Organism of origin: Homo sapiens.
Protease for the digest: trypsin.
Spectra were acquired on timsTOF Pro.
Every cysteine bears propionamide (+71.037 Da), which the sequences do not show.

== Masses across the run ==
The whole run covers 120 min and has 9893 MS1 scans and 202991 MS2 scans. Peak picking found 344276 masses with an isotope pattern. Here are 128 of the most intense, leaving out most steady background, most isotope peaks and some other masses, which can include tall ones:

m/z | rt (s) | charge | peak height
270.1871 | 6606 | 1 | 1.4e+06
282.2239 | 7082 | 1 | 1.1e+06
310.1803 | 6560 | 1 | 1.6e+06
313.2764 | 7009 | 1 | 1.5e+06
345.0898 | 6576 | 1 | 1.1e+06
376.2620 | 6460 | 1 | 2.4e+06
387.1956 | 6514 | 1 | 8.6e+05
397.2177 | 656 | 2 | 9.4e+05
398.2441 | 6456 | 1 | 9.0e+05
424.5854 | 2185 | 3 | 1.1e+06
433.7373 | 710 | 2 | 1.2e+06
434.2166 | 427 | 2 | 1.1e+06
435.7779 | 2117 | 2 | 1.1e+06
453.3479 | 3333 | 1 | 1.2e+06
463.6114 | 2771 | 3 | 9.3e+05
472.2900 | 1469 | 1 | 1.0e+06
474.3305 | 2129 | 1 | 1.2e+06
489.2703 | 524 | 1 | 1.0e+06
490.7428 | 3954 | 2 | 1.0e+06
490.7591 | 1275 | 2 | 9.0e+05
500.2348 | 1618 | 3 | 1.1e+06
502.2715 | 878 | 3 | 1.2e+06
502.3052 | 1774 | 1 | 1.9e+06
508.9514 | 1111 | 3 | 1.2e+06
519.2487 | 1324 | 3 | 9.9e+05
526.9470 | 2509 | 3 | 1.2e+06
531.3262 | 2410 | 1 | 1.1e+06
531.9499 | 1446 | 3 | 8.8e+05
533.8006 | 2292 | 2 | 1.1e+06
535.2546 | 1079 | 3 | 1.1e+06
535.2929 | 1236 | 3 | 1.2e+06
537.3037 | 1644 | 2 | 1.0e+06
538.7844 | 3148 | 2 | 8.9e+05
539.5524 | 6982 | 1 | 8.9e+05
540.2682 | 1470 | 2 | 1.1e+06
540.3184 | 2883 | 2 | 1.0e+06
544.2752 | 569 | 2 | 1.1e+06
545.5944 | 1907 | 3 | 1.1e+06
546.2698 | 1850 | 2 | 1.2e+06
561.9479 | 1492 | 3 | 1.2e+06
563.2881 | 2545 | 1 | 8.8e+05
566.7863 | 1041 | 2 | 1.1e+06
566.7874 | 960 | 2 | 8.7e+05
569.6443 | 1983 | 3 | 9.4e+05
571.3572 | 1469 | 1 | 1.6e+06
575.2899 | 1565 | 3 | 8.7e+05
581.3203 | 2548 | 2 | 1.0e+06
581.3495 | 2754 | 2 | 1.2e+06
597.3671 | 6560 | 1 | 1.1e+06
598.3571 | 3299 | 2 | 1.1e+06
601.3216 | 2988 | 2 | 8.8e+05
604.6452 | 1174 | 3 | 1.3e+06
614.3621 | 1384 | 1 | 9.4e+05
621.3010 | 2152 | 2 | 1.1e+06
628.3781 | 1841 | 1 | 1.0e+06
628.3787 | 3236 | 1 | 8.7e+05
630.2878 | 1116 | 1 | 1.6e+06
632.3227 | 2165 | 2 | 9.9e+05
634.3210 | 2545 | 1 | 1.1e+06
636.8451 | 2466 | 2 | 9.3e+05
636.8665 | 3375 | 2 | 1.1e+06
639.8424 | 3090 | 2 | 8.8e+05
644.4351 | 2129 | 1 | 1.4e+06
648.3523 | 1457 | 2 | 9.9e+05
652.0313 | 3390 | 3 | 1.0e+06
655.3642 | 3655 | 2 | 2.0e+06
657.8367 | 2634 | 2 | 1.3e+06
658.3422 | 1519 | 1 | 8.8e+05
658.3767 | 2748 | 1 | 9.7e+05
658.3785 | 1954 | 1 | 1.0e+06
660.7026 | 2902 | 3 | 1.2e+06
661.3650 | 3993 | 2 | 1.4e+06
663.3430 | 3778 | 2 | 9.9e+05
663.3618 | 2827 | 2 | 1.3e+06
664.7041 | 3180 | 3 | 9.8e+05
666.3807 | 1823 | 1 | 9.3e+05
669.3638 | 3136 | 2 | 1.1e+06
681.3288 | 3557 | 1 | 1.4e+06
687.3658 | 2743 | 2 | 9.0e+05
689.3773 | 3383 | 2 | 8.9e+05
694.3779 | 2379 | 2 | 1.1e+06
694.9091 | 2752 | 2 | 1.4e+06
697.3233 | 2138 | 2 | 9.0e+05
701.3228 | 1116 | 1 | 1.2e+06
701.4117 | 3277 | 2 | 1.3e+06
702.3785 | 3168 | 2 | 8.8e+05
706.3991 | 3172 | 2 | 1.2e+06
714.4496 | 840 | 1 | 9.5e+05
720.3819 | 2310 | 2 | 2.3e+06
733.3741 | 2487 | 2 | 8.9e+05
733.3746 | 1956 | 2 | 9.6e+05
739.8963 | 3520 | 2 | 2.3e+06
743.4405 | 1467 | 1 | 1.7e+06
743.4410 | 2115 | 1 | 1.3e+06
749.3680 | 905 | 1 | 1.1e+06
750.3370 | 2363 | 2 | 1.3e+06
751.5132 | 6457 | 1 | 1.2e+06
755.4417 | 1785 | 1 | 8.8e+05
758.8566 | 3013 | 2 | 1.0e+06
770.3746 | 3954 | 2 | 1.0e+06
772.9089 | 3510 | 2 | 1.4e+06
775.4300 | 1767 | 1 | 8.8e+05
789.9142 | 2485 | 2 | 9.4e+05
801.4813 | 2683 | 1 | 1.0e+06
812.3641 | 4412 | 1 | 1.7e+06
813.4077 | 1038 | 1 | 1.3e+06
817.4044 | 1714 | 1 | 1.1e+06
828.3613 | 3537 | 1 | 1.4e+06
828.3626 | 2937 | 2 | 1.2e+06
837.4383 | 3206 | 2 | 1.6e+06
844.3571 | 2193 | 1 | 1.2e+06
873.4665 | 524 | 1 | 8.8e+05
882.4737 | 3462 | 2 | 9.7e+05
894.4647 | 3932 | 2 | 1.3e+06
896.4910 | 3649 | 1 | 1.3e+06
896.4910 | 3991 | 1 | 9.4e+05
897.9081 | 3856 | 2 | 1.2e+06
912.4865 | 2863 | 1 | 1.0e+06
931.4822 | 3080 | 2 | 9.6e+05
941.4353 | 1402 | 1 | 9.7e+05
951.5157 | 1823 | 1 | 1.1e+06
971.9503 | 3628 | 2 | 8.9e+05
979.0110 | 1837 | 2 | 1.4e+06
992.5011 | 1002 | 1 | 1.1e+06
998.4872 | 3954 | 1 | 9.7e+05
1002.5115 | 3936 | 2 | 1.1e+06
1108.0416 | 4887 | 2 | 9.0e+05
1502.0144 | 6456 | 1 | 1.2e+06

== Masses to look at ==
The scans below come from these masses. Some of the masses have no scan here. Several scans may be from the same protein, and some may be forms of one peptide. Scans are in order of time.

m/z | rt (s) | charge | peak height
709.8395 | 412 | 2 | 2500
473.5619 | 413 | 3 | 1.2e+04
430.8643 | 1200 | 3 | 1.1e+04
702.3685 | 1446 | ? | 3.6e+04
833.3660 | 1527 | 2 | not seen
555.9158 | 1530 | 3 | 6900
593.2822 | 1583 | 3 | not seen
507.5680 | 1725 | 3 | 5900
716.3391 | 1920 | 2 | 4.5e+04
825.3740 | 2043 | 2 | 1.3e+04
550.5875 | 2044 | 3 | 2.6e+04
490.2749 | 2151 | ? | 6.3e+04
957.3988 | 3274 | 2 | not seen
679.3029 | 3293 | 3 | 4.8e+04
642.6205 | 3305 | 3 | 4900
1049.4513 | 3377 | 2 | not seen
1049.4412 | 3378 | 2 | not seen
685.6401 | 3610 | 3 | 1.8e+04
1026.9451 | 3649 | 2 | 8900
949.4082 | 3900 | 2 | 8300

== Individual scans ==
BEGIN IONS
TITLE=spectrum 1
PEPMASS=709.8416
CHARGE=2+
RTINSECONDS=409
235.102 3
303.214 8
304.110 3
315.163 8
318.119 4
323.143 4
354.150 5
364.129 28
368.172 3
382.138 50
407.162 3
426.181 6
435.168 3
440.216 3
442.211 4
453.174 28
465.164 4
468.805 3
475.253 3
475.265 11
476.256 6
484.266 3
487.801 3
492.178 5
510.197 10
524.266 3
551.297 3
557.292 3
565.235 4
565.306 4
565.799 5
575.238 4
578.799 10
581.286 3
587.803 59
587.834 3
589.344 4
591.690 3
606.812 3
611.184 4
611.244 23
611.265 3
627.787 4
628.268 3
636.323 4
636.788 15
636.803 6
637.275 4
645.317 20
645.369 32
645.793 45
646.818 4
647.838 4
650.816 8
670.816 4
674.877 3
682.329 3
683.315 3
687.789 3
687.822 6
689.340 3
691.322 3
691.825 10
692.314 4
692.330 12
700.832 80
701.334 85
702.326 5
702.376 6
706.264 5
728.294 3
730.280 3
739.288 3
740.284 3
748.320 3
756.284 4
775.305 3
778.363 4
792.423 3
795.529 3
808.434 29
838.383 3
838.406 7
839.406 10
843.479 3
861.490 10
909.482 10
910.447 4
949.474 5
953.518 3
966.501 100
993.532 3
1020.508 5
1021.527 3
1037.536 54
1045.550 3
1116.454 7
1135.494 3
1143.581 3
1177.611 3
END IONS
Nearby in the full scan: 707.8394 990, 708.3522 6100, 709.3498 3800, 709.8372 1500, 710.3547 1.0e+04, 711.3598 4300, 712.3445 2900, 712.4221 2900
First choice: EDHAGTYGLGDRK
Confidence: firm, 99%
Protein: Microtubule-associated protein tau (MAPT, P10636)
What each peak is: 303.214 y2, 364.129 b3-H2O, 382.138 b3, 407.162 b8-H2O^2, 435.168 b4-H2O, 453.174 b4, 475.265 y4, 492.178 b5-H2O, 510.197 b5, 578.799 y11-H2O^2, 587.803 y11^2, 611.244 b6, 627.787 b12-H2O^2, 628.268 b12-NH3^2, 636.788 b12^2, 636.803 y12-NH3^2, 645.317 y12^2, 645.369 y6, 700.832 prec-H2O^2, 701.334 prec-NH3^2, 808.434 y7, 909.482 y8, 949.474 y9-NH3, 966.501 y9, 1020.508 y10-NH3, 1037.536 y10, 1116.454 b11

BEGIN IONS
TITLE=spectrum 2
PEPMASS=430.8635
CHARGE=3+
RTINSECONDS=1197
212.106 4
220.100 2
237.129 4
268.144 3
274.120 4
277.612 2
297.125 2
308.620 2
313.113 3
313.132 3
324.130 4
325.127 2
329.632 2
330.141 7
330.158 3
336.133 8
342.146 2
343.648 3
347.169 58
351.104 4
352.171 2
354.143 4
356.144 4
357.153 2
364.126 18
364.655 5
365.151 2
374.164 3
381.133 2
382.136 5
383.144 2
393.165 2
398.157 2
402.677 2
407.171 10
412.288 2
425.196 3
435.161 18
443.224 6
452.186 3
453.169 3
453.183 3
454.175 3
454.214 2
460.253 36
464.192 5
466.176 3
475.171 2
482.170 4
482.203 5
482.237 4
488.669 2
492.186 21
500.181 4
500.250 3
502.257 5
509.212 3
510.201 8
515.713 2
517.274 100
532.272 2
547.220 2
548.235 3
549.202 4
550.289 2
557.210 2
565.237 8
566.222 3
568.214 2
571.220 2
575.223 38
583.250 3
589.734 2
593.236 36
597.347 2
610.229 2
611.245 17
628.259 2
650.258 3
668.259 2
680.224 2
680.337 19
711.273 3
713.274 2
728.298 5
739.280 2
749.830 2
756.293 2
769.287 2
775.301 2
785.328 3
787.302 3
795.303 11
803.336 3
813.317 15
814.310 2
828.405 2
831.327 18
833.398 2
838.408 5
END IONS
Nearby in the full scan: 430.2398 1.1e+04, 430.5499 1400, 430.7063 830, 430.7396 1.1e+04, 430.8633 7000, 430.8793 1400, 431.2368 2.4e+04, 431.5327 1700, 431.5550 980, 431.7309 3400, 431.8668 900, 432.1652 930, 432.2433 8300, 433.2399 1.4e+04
Against scan 1, the neutral mass is about 128.10 Da lighter. The peaks in common include that scan's b3, b4, b5 and b6. Shifted by that mass: that scan's y4 to 347.169 (y3 here), y6 to 517.274 (y5 here), y7 to 680.337 (y6 here), y9 to 838.408 (y8 here).
First choice: EDHAGTYGLGDR
Confidence: firm, 99%
Protein: Microtubule-associated protein tau (MAPT, P10636)
What each peak is: 324.130 int(DHA), 330.141 y3-NH3, 347.169 y3, 354.143 a3, 364.126 b3-H2O, 382.136 b3, 435.161 b4-H2O, 443.224 y4-NH3, 453.169 b4, 460.253 y4, 482.203 a5, 492.186 b5-H2O, 500.250 y5-NH3, 510.201 b5, 517.274 y5, 583.250 a6, 593.236 b6-H2O, 611.245 b6, 680.337 y6, 756.293 b7-H2O, 803.336 a8, 813.317 b8-H2O, 831.327 b8, 838.408 y8

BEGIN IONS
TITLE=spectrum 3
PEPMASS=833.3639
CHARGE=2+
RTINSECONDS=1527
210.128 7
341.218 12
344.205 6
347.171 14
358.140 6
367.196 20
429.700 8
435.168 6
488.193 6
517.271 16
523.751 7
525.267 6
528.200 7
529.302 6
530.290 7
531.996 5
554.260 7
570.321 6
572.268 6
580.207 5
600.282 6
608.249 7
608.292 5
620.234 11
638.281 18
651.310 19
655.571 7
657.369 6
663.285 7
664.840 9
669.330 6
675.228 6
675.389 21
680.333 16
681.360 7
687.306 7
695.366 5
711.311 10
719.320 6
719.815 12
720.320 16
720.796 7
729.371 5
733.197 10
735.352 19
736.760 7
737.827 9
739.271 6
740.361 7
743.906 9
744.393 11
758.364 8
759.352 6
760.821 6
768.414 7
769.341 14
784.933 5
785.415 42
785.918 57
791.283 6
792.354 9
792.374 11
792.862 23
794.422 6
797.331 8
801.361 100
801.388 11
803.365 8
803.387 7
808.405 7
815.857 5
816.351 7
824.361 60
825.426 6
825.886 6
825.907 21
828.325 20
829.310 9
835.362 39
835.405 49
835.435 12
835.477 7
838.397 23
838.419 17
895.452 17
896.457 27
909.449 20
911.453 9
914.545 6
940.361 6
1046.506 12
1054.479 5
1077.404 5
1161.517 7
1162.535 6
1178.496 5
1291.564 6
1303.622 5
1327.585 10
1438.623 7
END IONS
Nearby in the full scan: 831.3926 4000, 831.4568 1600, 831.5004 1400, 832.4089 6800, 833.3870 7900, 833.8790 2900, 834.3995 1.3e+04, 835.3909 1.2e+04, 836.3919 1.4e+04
Relative to scan 2, this peptide measures about 375.14 Da heavier. Recurring here: that scan's y3, y5, y6 and y8. Shifted by that mass: that scan's b4 to 828.325 (b7 here).
First choice: EVM(ox)EDHAGTYGLGDR
Confidence: firm, 99%
Protein: Microtubule-associated protein tau (MAPT, P10636)
What each peak is: 347.171 y3, 358.140 b3-H2O, 517.271 y5, 523.751 y10^2, 572.268 y11-H2O^2, 620.234 b5, 680.333 y6, 687.306 y13-CH4SO^2, 719.320 y13^2, 739.271 b6-H2O, 824.361 prec-H2O^2, 828.325 b7, 838.397 y8, 909.449 y9, 1046.506 y10, 1161.517 y11

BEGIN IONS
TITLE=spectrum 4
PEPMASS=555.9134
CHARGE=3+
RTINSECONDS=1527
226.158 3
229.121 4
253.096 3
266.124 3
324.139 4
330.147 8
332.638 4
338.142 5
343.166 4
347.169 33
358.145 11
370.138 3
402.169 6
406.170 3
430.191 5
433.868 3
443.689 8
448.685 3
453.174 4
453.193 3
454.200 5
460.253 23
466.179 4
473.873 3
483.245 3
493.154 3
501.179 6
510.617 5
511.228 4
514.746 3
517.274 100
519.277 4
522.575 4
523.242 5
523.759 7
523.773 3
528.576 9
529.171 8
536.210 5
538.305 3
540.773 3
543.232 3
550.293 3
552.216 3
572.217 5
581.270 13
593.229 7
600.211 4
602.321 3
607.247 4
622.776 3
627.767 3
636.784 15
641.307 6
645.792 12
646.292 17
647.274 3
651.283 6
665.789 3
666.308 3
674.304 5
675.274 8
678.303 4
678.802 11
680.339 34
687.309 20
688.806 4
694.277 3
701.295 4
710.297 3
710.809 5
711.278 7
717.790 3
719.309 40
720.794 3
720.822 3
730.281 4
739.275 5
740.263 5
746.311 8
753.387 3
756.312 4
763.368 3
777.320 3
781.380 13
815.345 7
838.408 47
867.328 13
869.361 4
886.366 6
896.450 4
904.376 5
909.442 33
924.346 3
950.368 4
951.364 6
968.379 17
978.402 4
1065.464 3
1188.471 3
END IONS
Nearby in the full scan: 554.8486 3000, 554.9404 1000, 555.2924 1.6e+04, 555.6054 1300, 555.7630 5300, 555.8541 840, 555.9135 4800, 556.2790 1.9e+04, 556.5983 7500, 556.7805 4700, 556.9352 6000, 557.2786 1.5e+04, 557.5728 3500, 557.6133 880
Same neutral mass as scan 3, in a different charge state and at about the same time. Recurring here: that scan's y3, y5, y6, y8, y9, y10^2 and y13^2.
First choice: EVM(ox)EDHAGTYGLGDR
Confidence: firm, 99%
Protein: Microtubule-associated protein tau (MAPT, P10636)
What each peak is: 229.121 b2, 253.096 int(DH), 266.124 int(HAG), 347.169 y3, 358.145 b3-H2O, 370.138 b6-H2O^2, 453.174 int(EDHA), 460.253 y4, 514.746 y10-H2O^2, 517.274 y5, 523.759 y10^2, 529.171 int(M(ox)EDH), 581.270 y11^2, 636.784 y12-H2O^2, 645.792 y12^2, 646.292 y12^2 isotope, 651.283 b12-H2O^2, 680.339 y6, 687.309 y13-CH4SO^2, 710.297 y13-H2O^2, 719.309 y13^2, 739.275 b6-H2O, 746.311 b14^2, 763.368 y7-H2O, 781.380 y7, 838.408 y8, 867.328 b8-H2O, 909.442 y9, 968.379 b9-H2O, 1188.471 b11-H2O

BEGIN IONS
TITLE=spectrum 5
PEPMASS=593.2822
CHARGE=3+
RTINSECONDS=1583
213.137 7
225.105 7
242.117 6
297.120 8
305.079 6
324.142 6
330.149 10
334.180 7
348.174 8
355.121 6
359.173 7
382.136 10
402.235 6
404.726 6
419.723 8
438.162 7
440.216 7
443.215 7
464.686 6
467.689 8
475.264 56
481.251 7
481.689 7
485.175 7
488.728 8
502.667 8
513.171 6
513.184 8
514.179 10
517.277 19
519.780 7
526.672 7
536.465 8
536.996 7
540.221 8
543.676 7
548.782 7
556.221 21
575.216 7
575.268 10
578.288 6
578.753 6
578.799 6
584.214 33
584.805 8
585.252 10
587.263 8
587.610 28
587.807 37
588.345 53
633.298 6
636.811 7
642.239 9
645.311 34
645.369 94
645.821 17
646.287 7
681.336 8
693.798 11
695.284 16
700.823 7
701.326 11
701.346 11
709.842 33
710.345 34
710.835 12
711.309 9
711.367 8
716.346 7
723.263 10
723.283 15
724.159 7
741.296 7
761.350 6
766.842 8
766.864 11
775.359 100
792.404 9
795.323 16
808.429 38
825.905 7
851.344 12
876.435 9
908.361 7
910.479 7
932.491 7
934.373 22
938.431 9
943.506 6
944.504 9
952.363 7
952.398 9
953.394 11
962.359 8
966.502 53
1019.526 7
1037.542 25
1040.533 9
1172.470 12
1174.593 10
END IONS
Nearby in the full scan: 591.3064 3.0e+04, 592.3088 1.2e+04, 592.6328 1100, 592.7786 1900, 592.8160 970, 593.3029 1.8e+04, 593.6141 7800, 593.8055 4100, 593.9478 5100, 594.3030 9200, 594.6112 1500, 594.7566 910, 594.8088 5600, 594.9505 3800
Against scan 1, the neutral mass is about 359.16 Da heavier. The peaks in common include that scan's y4, y6, y7, y9, y10, y11^2 and y12^2. Moved by the same mass: that scan's b3 to 741.296 (b6 here).
First choice: EVMEDHAGTYGLGDRK
Confidence: firm, 99%
Protein: Microtubule-associated protein tau (MAPT, P10636)
What each peak is: 334.180 int(YGL), 382.136 int(EDH), 404.726 y7^2, 475.264 y4, 578.799 y11-H2O^2, 587.263 prec-H2O^3, 587.610 prec-NH3^3, 587.807 y11^2, 588.345 y5, 636.811 y12-NH3^2, 645.311 y12^2, 645.369 y6, 700.823 y13-H2O^2, 701.326 y13-NH3^2, 709.842 y13^2, 710.345 y13^2 isotope, 723.283 b6-H2O, 741.296 b6, 766.842 y14-NH3^2, 775.359 y14^2, 808.429 y7, 851.344 b8-H2O, 952.398 b9-H2O, 966.502 y9, 1019.526 y10-H2O, 1037.542 y10, 1172.470 b11-H2O, 1174.593 y11

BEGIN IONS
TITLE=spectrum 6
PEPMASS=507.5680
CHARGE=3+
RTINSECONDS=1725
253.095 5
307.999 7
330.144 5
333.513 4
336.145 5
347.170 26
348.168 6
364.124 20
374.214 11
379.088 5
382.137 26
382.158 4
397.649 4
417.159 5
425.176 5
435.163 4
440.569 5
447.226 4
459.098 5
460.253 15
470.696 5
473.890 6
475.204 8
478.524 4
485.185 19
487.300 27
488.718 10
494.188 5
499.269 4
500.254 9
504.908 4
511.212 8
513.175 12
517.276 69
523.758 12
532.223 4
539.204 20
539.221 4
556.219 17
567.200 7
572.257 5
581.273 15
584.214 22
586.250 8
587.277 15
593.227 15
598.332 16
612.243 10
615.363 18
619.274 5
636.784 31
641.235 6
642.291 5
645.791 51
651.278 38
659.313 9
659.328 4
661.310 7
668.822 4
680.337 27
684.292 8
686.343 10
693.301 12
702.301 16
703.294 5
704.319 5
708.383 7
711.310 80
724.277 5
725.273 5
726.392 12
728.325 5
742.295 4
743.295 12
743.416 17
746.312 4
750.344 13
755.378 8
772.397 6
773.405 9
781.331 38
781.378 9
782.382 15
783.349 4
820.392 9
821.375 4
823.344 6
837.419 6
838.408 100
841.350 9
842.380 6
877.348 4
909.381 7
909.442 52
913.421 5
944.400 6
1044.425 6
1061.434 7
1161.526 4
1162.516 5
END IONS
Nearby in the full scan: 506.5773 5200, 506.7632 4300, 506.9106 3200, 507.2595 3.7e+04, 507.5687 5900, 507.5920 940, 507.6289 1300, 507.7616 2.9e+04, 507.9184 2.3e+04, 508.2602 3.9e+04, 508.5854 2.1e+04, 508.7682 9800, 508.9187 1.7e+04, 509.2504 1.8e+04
Relative to scan 2, this peptide measures about 230.11 Da heavier. Shared peaks include scan 2's y3, y4, y5, y6 and y8. Shifted by that mass: that scan's b3 to 612.243 (b5 here), b6 to 841.350 (b8 here), b8 to 1061.434 (b10 here).
First choice: VMEDHAGTYGLGDR
Confidence: firm, 99%
Protein: Microtubule-associated protein tau (MAPT, P10636)
What each peak is: 253.095 int(DH), 330.144 y3-NH3, 347.170 y3, 364.124 int(EDH-H2O), 382.137 int(EDH), 460.253 y4, 499.269 y5-H2O, 500.254 y5-NH3, 513.175 int(MEDH), 517.276 y5, 523.758 y10^2, 572.257 y11-H2O^2, 581.273 y11^2, 612.243 b5, 636.784 y12-H2O^2, 645.791 y12^2, 680.337 y6, 702.301 y13-H2O^2, 711.310 y13^2, 781.378 y7, 820.392 y8-H2O, 821.375 y8-NH3, 823.344 b8-H2O, 838.408 y8, 841.350 b8, 909.442 y9, 1061.434 b10, 1161.526 y11

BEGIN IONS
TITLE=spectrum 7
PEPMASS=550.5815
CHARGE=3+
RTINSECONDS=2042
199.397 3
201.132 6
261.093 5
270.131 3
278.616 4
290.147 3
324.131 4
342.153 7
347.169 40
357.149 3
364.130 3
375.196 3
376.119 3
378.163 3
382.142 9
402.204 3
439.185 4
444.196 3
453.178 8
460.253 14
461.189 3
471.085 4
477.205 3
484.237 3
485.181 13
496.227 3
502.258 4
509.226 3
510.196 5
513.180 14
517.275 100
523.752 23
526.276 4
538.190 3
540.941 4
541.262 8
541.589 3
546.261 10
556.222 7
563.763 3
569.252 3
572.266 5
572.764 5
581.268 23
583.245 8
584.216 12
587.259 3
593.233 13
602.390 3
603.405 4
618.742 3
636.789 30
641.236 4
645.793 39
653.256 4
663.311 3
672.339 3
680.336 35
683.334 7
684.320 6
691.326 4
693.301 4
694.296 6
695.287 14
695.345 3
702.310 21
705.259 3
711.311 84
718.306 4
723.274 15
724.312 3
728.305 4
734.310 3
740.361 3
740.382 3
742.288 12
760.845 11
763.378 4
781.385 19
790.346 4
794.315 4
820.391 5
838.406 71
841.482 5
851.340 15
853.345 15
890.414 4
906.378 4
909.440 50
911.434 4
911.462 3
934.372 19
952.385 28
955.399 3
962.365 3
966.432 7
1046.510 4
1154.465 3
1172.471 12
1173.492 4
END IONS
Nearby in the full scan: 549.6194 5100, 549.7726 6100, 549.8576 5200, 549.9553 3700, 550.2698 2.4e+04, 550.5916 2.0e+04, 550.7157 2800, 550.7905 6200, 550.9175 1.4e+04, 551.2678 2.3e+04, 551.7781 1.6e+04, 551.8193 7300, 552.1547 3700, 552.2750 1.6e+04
Compared with scan 3, the neutral mass is about 15.99 Da lighter. Shared peaks include scan 3's y3, y5, y6, y8, y9, y10 and y10^2. Shifted by that mass, divided by the ion's charge: that scan's y13^2 to 711.311.
First choice: EVMEDHAGTYGLGDR
Confidence: firm, 99%
Protein: Microtubule-associated protein tau (MAPT, P10636)
What each peak is: 261.093 int(ME), 290.147 y2, 324.131 int(DHA), 342.153 b3-H2O, 347.169 y3, 376.119 int(MED), 460.253 y4, 513.180 int(MEDH), 517.275 y5, 523.752 y10^2, 572.266 y11-H2O^2, 572.764 y11-NH3^2, 581.268 y11^2, 636.789 y12-H2O^2, 645.793 y12^2, 663.311 y6-NH3, 680.336 y6, 702.310 y13-H2O^2, 711.311 y13^2, 723.274 b6-H2O, 760.845 y14^2, 763.378 y7-H2O, 781.385 y7, 794.315 b7-H2O, 820.391 y8-H2O, 838.406 y8, 851.340 b8-H2O, 909.440 y9, 952.385 b9-H2O, 1046.510 y10, 1172.471 b11-H2O

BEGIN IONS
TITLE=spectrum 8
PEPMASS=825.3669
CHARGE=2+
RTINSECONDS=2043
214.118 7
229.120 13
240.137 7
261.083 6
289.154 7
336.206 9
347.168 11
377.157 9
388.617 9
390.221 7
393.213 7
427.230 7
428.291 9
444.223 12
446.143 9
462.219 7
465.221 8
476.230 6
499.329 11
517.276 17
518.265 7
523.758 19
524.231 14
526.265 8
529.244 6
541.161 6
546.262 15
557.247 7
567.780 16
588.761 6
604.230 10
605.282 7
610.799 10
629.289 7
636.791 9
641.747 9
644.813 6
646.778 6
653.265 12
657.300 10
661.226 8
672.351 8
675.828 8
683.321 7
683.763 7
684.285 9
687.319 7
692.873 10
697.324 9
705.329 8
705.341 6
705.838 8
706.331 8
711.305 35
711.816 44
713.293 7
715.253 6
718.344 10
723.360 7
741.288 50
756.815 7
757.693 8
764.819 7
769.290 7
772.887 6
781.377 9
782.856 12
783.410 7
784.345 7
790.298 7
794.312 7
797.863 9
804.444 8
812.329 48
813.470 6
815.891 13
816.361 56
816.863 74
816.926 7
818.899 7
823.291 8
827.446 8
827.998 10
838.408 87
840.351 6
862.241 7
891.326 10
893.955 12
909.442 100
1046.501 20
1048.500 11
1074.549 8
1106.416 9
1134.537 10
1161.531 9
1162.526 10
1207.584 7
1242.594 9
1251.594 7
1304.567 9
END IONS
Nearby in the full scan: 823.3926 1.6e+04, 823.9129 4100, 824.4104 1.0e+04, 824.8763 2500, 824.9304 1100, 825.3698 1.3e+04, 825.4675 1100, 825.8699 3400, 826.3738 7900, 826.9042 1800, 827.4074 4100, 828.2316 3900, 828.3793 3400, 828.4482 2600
Same neutral mass as scan 7, at another charge and at about the same time. Recurring here: that scan's y3, y5, y7, y8, y9, y10, y10^2 and y13^2.
First choice: EVMEDHAGTYGLGDR
Confidence: firm, 99%
Protein: Microtubule-associated protein tau (MAPT, P10636)
What each peak is: 229.120 b2, 347.168 y3, 517.276 y5, 523.758 y10^2, 604.230 b5, 636.791 y12-H2O^2, 711.305 y13^2, 713.293 a6, 741.288 b6, 781.377 y7, 794.312 b7-H2O, 812.329 b7, 816.361 prec-H2O^2, 816.863 prec-NH3^2, 838.408 y8, 909.442 y9, 1046.501 y10, 1161.531 y11, 1162.526 y11 isotope

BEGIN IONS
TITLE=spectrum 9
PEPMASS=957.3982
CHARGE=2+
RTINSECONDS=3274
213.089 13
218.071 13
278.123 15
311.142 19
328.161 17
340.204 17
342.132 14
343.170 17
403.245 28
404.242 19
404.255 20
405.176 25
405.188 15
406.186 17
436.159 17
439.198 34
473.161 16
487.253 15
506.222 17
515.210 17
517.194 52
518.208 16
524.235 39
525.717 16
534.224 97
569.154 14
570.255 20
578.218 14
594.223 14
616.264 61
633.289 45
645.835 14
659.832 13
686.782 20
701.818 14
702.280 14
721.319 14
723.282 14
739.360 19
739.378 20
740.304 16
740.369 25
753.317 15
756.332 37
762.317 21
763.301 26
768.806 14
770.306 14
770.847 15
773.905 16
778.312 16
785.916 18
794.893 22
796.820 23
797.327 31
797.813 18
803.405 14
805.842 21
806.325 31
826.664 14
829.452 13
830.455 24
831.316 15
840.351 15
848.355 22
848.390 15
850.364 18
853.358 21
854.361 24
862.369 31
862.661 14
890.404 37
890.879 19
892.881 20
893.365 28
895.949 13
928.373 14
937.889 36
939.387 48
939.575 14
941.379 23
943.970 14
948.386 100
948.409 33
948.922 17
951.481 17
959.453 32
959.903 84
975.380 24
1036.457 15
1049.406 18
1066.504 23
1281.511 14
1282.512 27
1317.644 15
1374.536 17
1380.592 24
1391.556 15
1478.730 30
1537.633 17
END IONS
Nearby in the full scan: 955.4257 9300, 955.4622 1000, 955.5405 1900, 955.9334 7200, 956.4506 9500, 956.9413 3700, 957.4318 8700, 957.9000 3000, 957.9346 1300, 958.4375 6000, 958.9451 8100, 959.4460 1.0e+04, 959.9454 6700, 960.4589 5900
First choice: QEFEVM(ox)EDHAGTYGLGD
Confidence: firm, 99%
Protein: Microtubule-associated protein tau (MAPT, P10636)
What each peak is: 405.176 b3, 506.222 y5-H2O, 517.194 b4-NH3, 524.235 y5, 534.224 b4, 616.264 b5-NH3, 633.289 b5, 686.782 b12-H2O^2, 762.317 b6-H2O, 763.301 b6-NH3, 768.806 b13-NH3^2, 796.820 b14-H2O^2, 797.327 b14-NH3^2, 853.358 b15-H2O^2, 862.369 b15^2, 890.404 y9, 890.879 b16^2, 893.365 y16^2, 948.386 prec-H2O^2, 1281.511 y12, 1380.592 y13

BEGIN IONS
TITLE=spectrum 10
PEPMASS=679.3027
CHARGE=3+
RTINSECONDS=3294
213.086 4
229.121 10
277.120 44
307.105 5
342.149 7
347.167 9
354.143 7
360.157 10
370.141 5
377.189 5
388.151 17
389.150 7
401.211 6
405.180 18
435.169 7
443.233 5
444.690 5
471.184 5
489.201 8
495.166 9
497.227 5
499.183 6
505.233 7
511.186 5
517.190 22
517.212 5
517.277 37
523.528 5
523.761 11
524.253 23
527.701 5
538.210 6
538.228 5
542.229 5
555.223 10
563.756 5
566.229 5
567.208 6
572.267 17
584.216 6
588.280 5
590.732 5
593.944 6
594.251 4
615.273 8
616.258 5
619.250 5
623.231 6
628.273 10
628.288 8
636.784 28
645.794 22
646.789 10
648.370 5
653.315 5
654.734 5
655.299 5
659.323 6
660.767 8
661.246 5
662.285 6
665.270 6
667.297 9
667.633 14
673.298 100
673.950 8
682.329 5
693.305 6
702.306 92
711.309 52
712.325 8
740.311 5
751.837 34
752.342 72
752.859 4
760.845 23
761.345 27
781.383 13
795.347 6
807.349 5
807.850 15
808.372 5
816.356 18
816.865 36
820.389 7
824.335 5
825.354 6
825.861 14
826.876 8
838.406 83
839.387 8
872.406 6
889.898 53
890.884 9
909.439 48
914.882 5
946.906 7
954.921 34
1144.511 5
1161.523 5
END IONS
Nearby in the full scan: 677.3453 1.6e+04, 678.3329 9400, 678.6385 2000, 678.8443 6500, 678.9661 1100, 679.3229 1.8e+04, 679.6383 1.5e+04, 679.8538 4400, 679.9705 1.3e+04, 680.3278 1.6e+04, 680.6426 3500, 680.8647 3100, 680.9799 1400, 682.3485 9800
Compared with scan 7, this peptide measures about 386.16 Da heavier. Recurring here: scan 7's y3, y5, y7, y8, y9 and y10^2.
First choice: QEFEVMED(-h2o)HAGTYGLGDR
Confidence: tentative, 60%
Could also be: QEFEVME(-h2o)DHAGTYGLGDR - speculative, 25%
The site of the modification is ambiguous.
Protein: Microtubule-associated protein tau (MAPT, P10636)
What each peak is for the leading candidate: 277.120 int(EF), 342.149 int(EVM-H2O), 347.167 y3, 360.157 int(EVM), 377.189 a3, 388.151 b3-NH3, 405.180 b3, 443.233 y4-NH3, 489.201 int(EVME), 495.166 int(MED(-h2o)H), 505.233 int(EFEV), 517.190 b4-NH3, 517.277 y5, 523.761 y10^2, 555.223 b9-H2O^2, 563.756 y11-NH3^2, 572.267 y11^2, 590.732 b10-H2O^2, 615.273 b5-H2O, 616.258 b5-NH3, 619.250 b11-H2O^2, 628.273 y12-NH3^2, 636.784 y12^2, 673.298 prec-H2O^3, 693.305 y13-H2O^2, 702.306 y13^2, 751.837 y14^2, 781.383 y7, 807.349 y15-H2O^2, 807.850 y15-NH3^2, 816.356 y15^2, 820.389 y8-H2O, 838.406 y8, 889.898 y16^2, 909.439 y9

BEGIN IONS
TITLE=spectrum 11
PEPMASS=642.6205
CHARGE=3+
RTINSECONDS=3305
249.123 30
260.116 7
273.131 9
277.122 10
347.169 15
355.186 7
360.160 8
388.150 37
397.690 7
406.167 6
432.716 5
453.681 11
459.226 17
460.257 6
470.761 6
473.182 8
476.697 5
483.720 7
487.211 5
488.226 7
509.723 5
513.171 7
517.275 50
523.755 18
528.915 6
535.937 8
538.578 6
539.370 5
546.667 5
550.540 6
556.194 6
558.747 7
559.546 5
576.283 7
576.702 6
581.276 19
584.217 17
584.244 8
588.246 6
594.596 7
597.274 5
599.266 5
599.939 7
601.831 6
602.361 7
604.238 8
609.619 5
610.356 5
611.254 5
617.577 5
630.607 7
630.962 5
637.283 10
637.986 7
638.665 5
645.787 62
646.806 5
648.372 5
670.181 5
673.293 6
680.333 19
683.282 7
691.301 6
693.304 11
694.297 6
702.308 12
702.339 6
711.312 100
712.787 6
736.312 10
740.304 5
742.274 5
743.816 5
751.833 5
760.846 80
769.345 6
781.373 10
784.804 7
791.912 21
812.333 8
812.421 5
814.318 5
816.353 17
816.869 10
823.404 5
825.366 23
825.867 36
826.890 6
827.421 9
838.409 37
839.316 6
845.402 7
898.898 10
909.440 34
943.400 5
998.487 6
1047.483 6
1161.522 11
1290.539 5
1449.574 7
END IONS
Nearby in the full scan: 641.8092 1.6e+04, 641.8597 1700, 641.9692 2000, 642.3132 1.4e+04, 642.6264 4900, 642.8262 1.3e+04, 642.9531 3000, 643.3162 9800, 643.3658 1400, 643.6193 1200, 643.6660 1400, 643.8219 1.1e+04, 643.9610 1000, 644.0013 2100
Compared with scan 7, the neutral mass is about 276.12 Da heavier. The peaks in common include scan 7's y7, y8, y9, y10^2, y11^2, y12^2, y13^2 and y14^2.
First choice: EFEVMEDHAGTYGLGDR
Confidence: firm, 99%
Protein: Microtubule-associated protein tau (MAPT, P10636)
What each peak is: 249.123 a2, 277.122 b2, 347.169 y3, 360.160 int(EVM), 388.150 b3-H2O, 406.167 b3, 460.257 y4, 487.211 b4-H2O, 517.275 y5, 523.755 y10^2, 581.276 y11^2, 637.283 y12-NH3^2, 645.787 y12^2, 680.333 y6, 702.308 y13-H2O^2, 711.312 y13^2, 751.833 y14-H2O^2, 760.846 y14^2, 781.373 y7, 816.353 y15-H2O^2, 825.366 y15^2, 825.867 y15^2 isotope, 838.409 y8, 898.898 y16^2, 909.440 y9, 1161.522 y11

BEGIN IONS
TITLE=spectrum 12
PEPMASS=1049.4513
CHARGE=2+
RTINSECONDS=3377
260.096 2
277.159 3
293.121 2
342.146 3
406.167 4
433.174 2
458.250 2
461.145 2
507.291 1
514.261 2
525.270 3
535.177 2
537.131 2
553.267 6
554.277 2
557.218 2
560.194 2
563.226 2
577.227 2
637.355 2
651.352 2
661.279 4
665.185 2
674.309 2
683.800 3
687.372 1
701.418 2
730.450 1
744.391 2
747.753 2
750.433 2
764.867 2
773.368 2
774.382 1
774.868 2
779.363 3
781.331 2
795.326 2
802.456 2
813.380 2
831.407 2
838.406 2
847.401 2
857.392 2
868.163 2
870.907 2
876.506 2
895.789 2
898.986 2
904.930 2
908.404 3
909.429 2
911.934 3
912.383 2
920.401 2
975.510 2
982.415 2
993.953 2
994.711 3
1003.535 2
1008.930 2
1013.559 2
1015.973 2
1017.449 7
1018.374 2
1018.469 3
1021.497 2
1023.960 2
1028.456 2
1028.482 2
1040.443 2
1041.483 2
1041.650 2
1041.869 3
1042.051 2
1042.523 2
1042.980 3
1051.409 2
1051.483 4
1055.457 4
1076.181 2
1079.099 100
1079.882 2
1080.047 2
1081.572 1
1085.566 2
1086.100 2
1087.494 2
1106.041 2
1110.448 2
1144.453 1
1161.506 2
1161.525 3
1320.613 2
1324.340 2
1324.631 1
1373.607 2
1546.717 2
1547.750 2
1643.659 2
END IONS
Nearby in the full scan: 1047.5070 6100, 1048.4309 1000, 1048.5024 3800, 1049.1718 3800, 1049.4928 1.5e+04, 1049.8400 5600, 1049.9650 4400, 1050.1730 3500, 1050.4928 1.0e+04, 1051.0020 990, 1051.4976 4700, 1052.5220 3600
First choice: (fo)-QEFEVM(ox)EDHAGTYGLGDR
Confidence: speculative, 35%
Protein: Microtubule-associated protein tau (MAPT, P10636), if the peptide is right
What each peak is: 433.174 b3, 661.279 b5, 838.406 y8, 909.429 y9, 1017.449 prec-CH4SO^2, 1028.482 y10-H2O, 1040.443 prec-H2O^2, 1161.525 y11, 1373.607 y13-CH4SO

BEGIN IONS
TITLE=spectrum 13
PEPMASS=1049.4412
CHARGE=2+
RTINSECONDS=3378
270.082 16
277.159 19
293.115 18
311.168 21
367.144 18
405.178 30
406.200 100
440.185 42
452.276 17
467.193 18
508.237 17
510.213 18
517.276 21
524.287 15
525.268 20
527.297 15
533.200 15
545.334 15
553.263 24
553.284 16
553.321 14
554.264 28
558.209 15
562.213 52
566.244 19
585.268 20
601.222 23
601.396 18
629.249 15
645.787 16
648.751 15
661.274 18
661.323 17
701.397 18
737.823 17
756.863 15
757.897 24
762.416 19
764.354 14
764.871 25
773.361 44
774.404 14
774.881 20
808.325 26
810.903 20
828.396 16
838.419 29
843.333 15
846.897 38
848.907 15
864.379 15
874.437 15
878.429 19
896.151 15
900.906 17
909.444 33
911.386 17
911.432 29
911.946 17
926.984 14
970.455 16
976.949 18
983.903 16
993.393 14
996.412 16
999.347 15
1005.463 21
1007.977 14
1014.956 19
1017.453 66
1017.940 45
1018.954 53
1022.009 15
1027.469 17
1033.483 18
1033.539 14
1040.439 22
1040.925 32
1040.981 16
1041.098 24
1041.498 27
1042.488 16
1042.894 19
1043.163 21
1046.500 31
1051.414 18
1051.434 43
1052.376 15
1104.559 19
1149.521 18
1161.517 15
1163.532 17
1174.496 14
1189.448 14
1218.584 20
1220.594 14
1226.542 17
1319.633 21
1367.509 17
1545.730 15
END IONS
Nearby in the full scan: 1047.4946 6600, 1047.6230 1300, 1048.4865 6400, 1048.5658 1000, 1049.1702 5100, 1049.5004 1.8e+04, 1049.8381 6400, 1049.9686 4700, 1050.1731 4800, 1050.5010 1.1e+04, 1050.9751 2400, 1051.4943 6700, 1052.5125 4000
First choice: (fo)-QEFEVM(ox)EDHAGTYGLGDR
Confidence: tentative, 40%
Protein: Microtubule-associated protein tau (MAPT, P10636), if the peptide is right
What each peak is: 405.178 a3, 517.276 y5, 562.213 b4, 645.787 y12^2, 661.274 b5, 764.354 y7-NH3, 808.325 b6, 838.419 y8, 909.444 y9, 1040.439 prec-H2O^2, 1040.925 prec-NH3^2, 1046.500 y10, 1052.376 b8, 1161.517 y11, 1189.448 b9

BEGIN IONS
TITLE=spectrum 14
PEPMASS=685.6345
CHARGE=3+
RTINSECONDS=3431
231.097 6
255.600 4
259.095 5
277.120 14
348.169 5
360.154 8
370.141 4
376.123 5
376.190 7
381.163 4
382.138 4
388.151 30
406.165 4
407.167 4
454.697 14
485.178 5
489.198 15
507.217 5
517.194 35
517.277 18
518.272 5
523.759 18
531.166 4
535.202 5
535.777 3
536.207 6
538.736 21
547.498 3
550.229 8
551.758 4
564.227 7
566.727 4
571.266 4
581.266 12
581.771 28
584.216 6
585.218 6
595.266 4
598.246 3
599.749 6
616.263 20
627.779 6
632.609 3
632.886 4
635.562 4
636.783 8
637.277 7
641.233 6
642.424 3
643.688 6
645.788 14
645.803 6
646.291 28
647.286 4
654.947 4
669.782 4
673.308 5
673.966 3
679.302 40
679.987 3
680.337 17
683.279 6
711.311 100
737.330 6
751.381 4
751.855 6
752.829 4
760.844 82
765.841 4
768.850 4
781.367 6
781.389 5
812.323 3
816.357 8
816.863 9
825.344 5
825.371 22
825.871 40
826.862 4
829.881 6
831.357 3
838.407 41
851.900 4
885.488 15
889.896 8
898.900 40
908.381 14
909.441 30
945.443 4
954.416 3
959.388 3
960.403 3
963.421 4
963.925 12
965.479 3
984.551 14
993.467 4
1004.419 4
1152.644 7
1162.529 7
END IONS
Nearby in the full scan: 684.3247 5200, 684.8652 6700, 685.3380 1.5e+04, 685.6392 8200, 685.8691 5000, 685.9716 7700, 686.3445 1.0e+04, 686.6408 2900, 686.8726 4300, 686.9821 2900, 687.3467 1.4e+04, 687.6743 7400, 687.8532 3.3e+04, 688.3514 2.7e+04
Compared with scan 11, the neutral mass is about 129.04 Da heavier. Shared peaks include that scan's y9, y10^2, y11^2, y12^2, y13^2, y14^2, y15^2 and y16^2. Shifted by that mass: that scan's b2 to 406.165 (b3 here), b3 to 535.202 (b4 here).
First choice: Q(deam)EFEVMEDHAGTYGLGDR
Confidence: firm, 99%
Protein: Microtubule-associated protein tau (MAPT, P10636)
What each peak is: 231.097 a2, 259.095 b2, 277.120 int(EF), 376.190 int(FEV), 382.138 int(EDH), 388.151 b3-H2O, 406.165 b3, 517.194 b4-H2O, 517.277 y5, 523.759 y10^2, 535.202 b4, 581.266 y11^2, 616.263 b5-H2O, 636.783 y12-H2O^2, 637.277 y12-NH3^2, 645.788 y12^2, 680.337 y6, 711.311 y13^2, 760.844 y14^2, 781.389 y7, 816.357 y15-H2O^2, 816.863 y15-NH3^2, 825.371 y15^2, 825.871 y15^2 isotope, 838.407 y8, 889.896 y16-H2O^2, 898.900 y16^2, 909.441 y9, 954.416 y17-H2O^2, 963.421 y17^2

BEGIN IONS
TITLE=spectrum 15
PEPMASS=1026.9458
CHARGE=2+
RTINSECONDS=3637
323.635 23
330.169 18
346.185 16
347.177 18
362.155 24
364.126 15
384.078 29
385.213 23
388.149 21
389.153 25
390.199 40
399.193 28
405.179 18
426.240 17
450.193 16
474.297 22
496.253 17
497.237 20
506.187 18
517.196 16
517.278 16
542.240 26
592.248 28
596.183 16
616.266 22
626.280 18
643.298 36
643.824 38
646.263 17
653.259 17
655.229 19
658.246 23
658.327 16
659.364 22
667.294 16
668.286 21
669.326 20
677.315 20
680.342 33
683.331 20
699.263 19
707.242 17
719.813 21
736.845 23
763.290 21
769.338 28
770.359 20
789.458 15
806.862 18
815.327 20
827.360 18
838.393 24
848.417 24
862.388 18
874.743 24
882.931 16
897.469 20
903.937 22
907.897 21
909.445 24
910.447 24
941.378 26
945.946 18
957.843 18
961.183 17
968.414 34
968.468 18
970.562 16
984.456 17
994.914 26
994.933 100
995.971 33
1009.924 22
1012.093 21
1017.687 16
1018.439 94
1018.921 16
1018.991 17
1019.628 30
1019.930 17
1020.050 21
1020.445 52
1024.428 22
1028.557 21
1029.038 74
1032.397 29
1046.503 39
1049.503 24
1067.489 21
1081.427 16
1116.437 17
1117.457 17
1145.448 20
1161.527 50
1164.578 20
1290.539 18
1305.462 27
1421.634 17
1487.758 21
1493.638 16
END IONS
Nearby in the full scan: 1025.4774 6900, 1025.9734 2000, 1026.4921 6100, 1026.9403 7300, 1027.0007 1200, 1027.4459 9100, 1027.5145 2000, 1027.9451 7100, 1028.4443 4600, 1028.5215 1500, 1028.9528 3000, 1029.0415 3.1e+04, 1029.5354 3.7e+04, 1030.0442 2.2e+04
First choice: Q(-nh3)EFEVM(ox)EDHAGTYGLGDR
Confidence: speculative, 30%
Protein: Microtubule-associated protein tau (MAPT, P10636), if the peptide is right
What each peak is: 388.149 b3, 517.196 b4, 517.278 y5, 616.266 b5, 680.342 y6, 763.290 b6, 838.393 y8, 909.445 y9, 910.447 y9 isotope, 994.933 prec-CH4SO^2, 1018.439 prec-NH3^2, 1046.503 y10, 1161.527 y11

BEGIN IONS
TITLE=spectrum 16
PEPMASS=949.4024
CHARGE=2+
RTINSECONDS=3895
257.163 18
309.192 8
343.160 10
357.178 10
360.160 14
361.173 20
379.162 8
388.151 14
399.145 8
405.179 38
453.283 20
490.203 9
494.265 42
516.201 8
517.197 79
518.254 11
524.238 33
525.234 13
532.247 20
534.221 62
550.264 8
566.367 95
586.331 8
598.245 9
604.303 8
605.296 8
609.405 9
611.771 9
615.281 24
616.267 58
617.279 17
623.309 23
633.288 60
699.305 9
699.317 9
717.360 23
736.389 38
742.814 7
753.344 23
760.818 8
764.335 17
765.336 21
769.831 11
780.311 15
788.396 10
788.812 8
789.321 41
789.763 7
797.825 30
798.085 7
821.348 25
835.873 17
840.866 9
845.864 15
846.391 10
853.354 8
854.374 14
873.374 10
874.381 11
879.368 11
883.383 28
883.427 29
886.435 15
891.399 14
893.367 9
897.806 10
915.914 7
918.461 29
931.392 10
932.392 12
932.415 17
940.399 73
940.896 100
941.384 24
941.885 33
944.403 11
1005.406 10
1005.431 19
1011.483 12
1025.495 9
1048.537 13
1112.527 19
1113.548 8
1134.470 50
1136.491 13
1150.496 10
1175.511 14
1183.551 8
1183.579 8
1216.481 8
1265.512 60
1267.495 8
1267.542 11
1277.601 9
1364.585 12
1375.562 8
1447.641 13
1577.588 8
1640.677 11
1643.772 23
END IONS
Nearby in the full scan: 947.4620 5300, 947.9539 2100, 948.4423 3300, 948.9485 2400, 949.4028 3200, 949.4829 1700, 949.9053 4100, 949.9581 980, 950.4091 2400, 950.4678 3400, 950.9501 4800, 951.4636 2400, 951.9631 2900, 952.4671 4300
Relative to scan 9, this peptide measures about 15.99 Da lighter. Shared peaks include that scan's b3, b4, b5 and y5. Shifted by that mass, divided by the ion's charge: that scan's b15^2 to 854.374, y12 to 1265.512, y13 to 1364.585.
First choice: QEFEVMEDHAGTYGLGD
Confidence: firm, 99%
Protein: Microtubule-associated protein tau (MAPT, P10636)
What each peak is: 343.160 y4-H2O, 360.160 int(EVM), 361.173 y4, 379.162 int(GTYG), 388.151 b3-NH3, 405.179 b3, 517.197 b4-NH3, 524.238 y5, 534.221 b4, 605.296 a5, 615.281 b5-H2O, 616.267 b5-NH3, 633.288 b5, 753.344 y8, 760.818 b13-NH3^2, 764.335 b6, 788.812 b14-H2O^2, 789.321 b14-NH3^2, 797.825 b14^2, 845.864 b15-NH3^2, 854.374 b15^2, 874.381 b16-NH3^2, 893.367 b7, 940.399 prec-H2O^2, 940.896 prec-NH3^2, 1005.431 y10, 1134.470 y11, 1216.481 b10, 1265.512 y12, 1364.585 y13, 1640.677 y15

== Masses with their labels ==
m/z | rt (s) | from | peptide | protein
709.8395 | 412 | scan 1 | EDHAGTYGLGDRK | MAPT
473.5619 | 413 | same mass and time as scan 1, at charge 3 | EDHAGTYGLGDRK | MAPT
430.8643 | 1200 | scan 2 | EDHAGTYGLGDR | MAPT
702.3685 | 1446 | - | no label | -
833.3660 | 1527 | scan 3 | EVM(ox)EDHAGTYGLGDR | MAPT
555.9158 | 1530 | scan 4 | EVM(ox)EDHAGTYGLGDR | MAPT
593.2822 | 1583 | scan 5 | EVMEDHAGTYGLGDRK | MAPT
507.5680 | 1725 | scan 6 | VMEDHAGTYGLGDR | MAPT
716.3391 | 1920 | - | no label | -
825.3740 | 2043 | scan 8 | EVMEDHAGTYGLGDR | MAPT
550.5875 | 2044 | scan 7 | EVMEDHAGTYGLGDR | MAPT
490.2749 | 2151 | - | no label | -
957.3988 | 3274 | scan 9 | QEFEVM(ox)EDHAGTYGLGD | MAPT
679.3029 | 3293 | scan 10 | QEFEVMED(-h2o)HAGTYGLGDR (site uncertain) | MAPT
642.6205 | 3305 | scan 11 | EFEVMEDHAGTYGLGDR | MAPT
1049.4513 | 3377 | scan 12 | (fo)-QEFEVM(ox)EDHAGTYGLGDR (only a guess) | MAPT, if the peptide is right
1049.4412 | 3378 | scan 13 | (fo)-QEFEVM(ox)EDHAGTYGLGDR (only a guess) | MAPT, if the peptide is right
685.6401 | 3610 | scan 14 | Q(deam)EFEVMEDHAGTYGLGDR | MAPT
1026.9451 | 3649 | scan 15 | Q(-nh3)EFEVM(ox)EDHAGTYGLGDR (only a guess) | MAPT, if the peptide is right
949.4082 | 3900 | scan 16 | QEFEVMEDHAGTYGLGD | MAPT

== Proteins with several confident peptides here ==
- Scans 1, 2, 3, 4, 5, 6, 7, 8, 9, 10, 11, 14 and 16: 8 peptides of Microtubule-associated protein tau (MAPT, P10636). These scans cover residues 6-24 of its 758 residues. Scans 12, 13 and 15 may belong here too.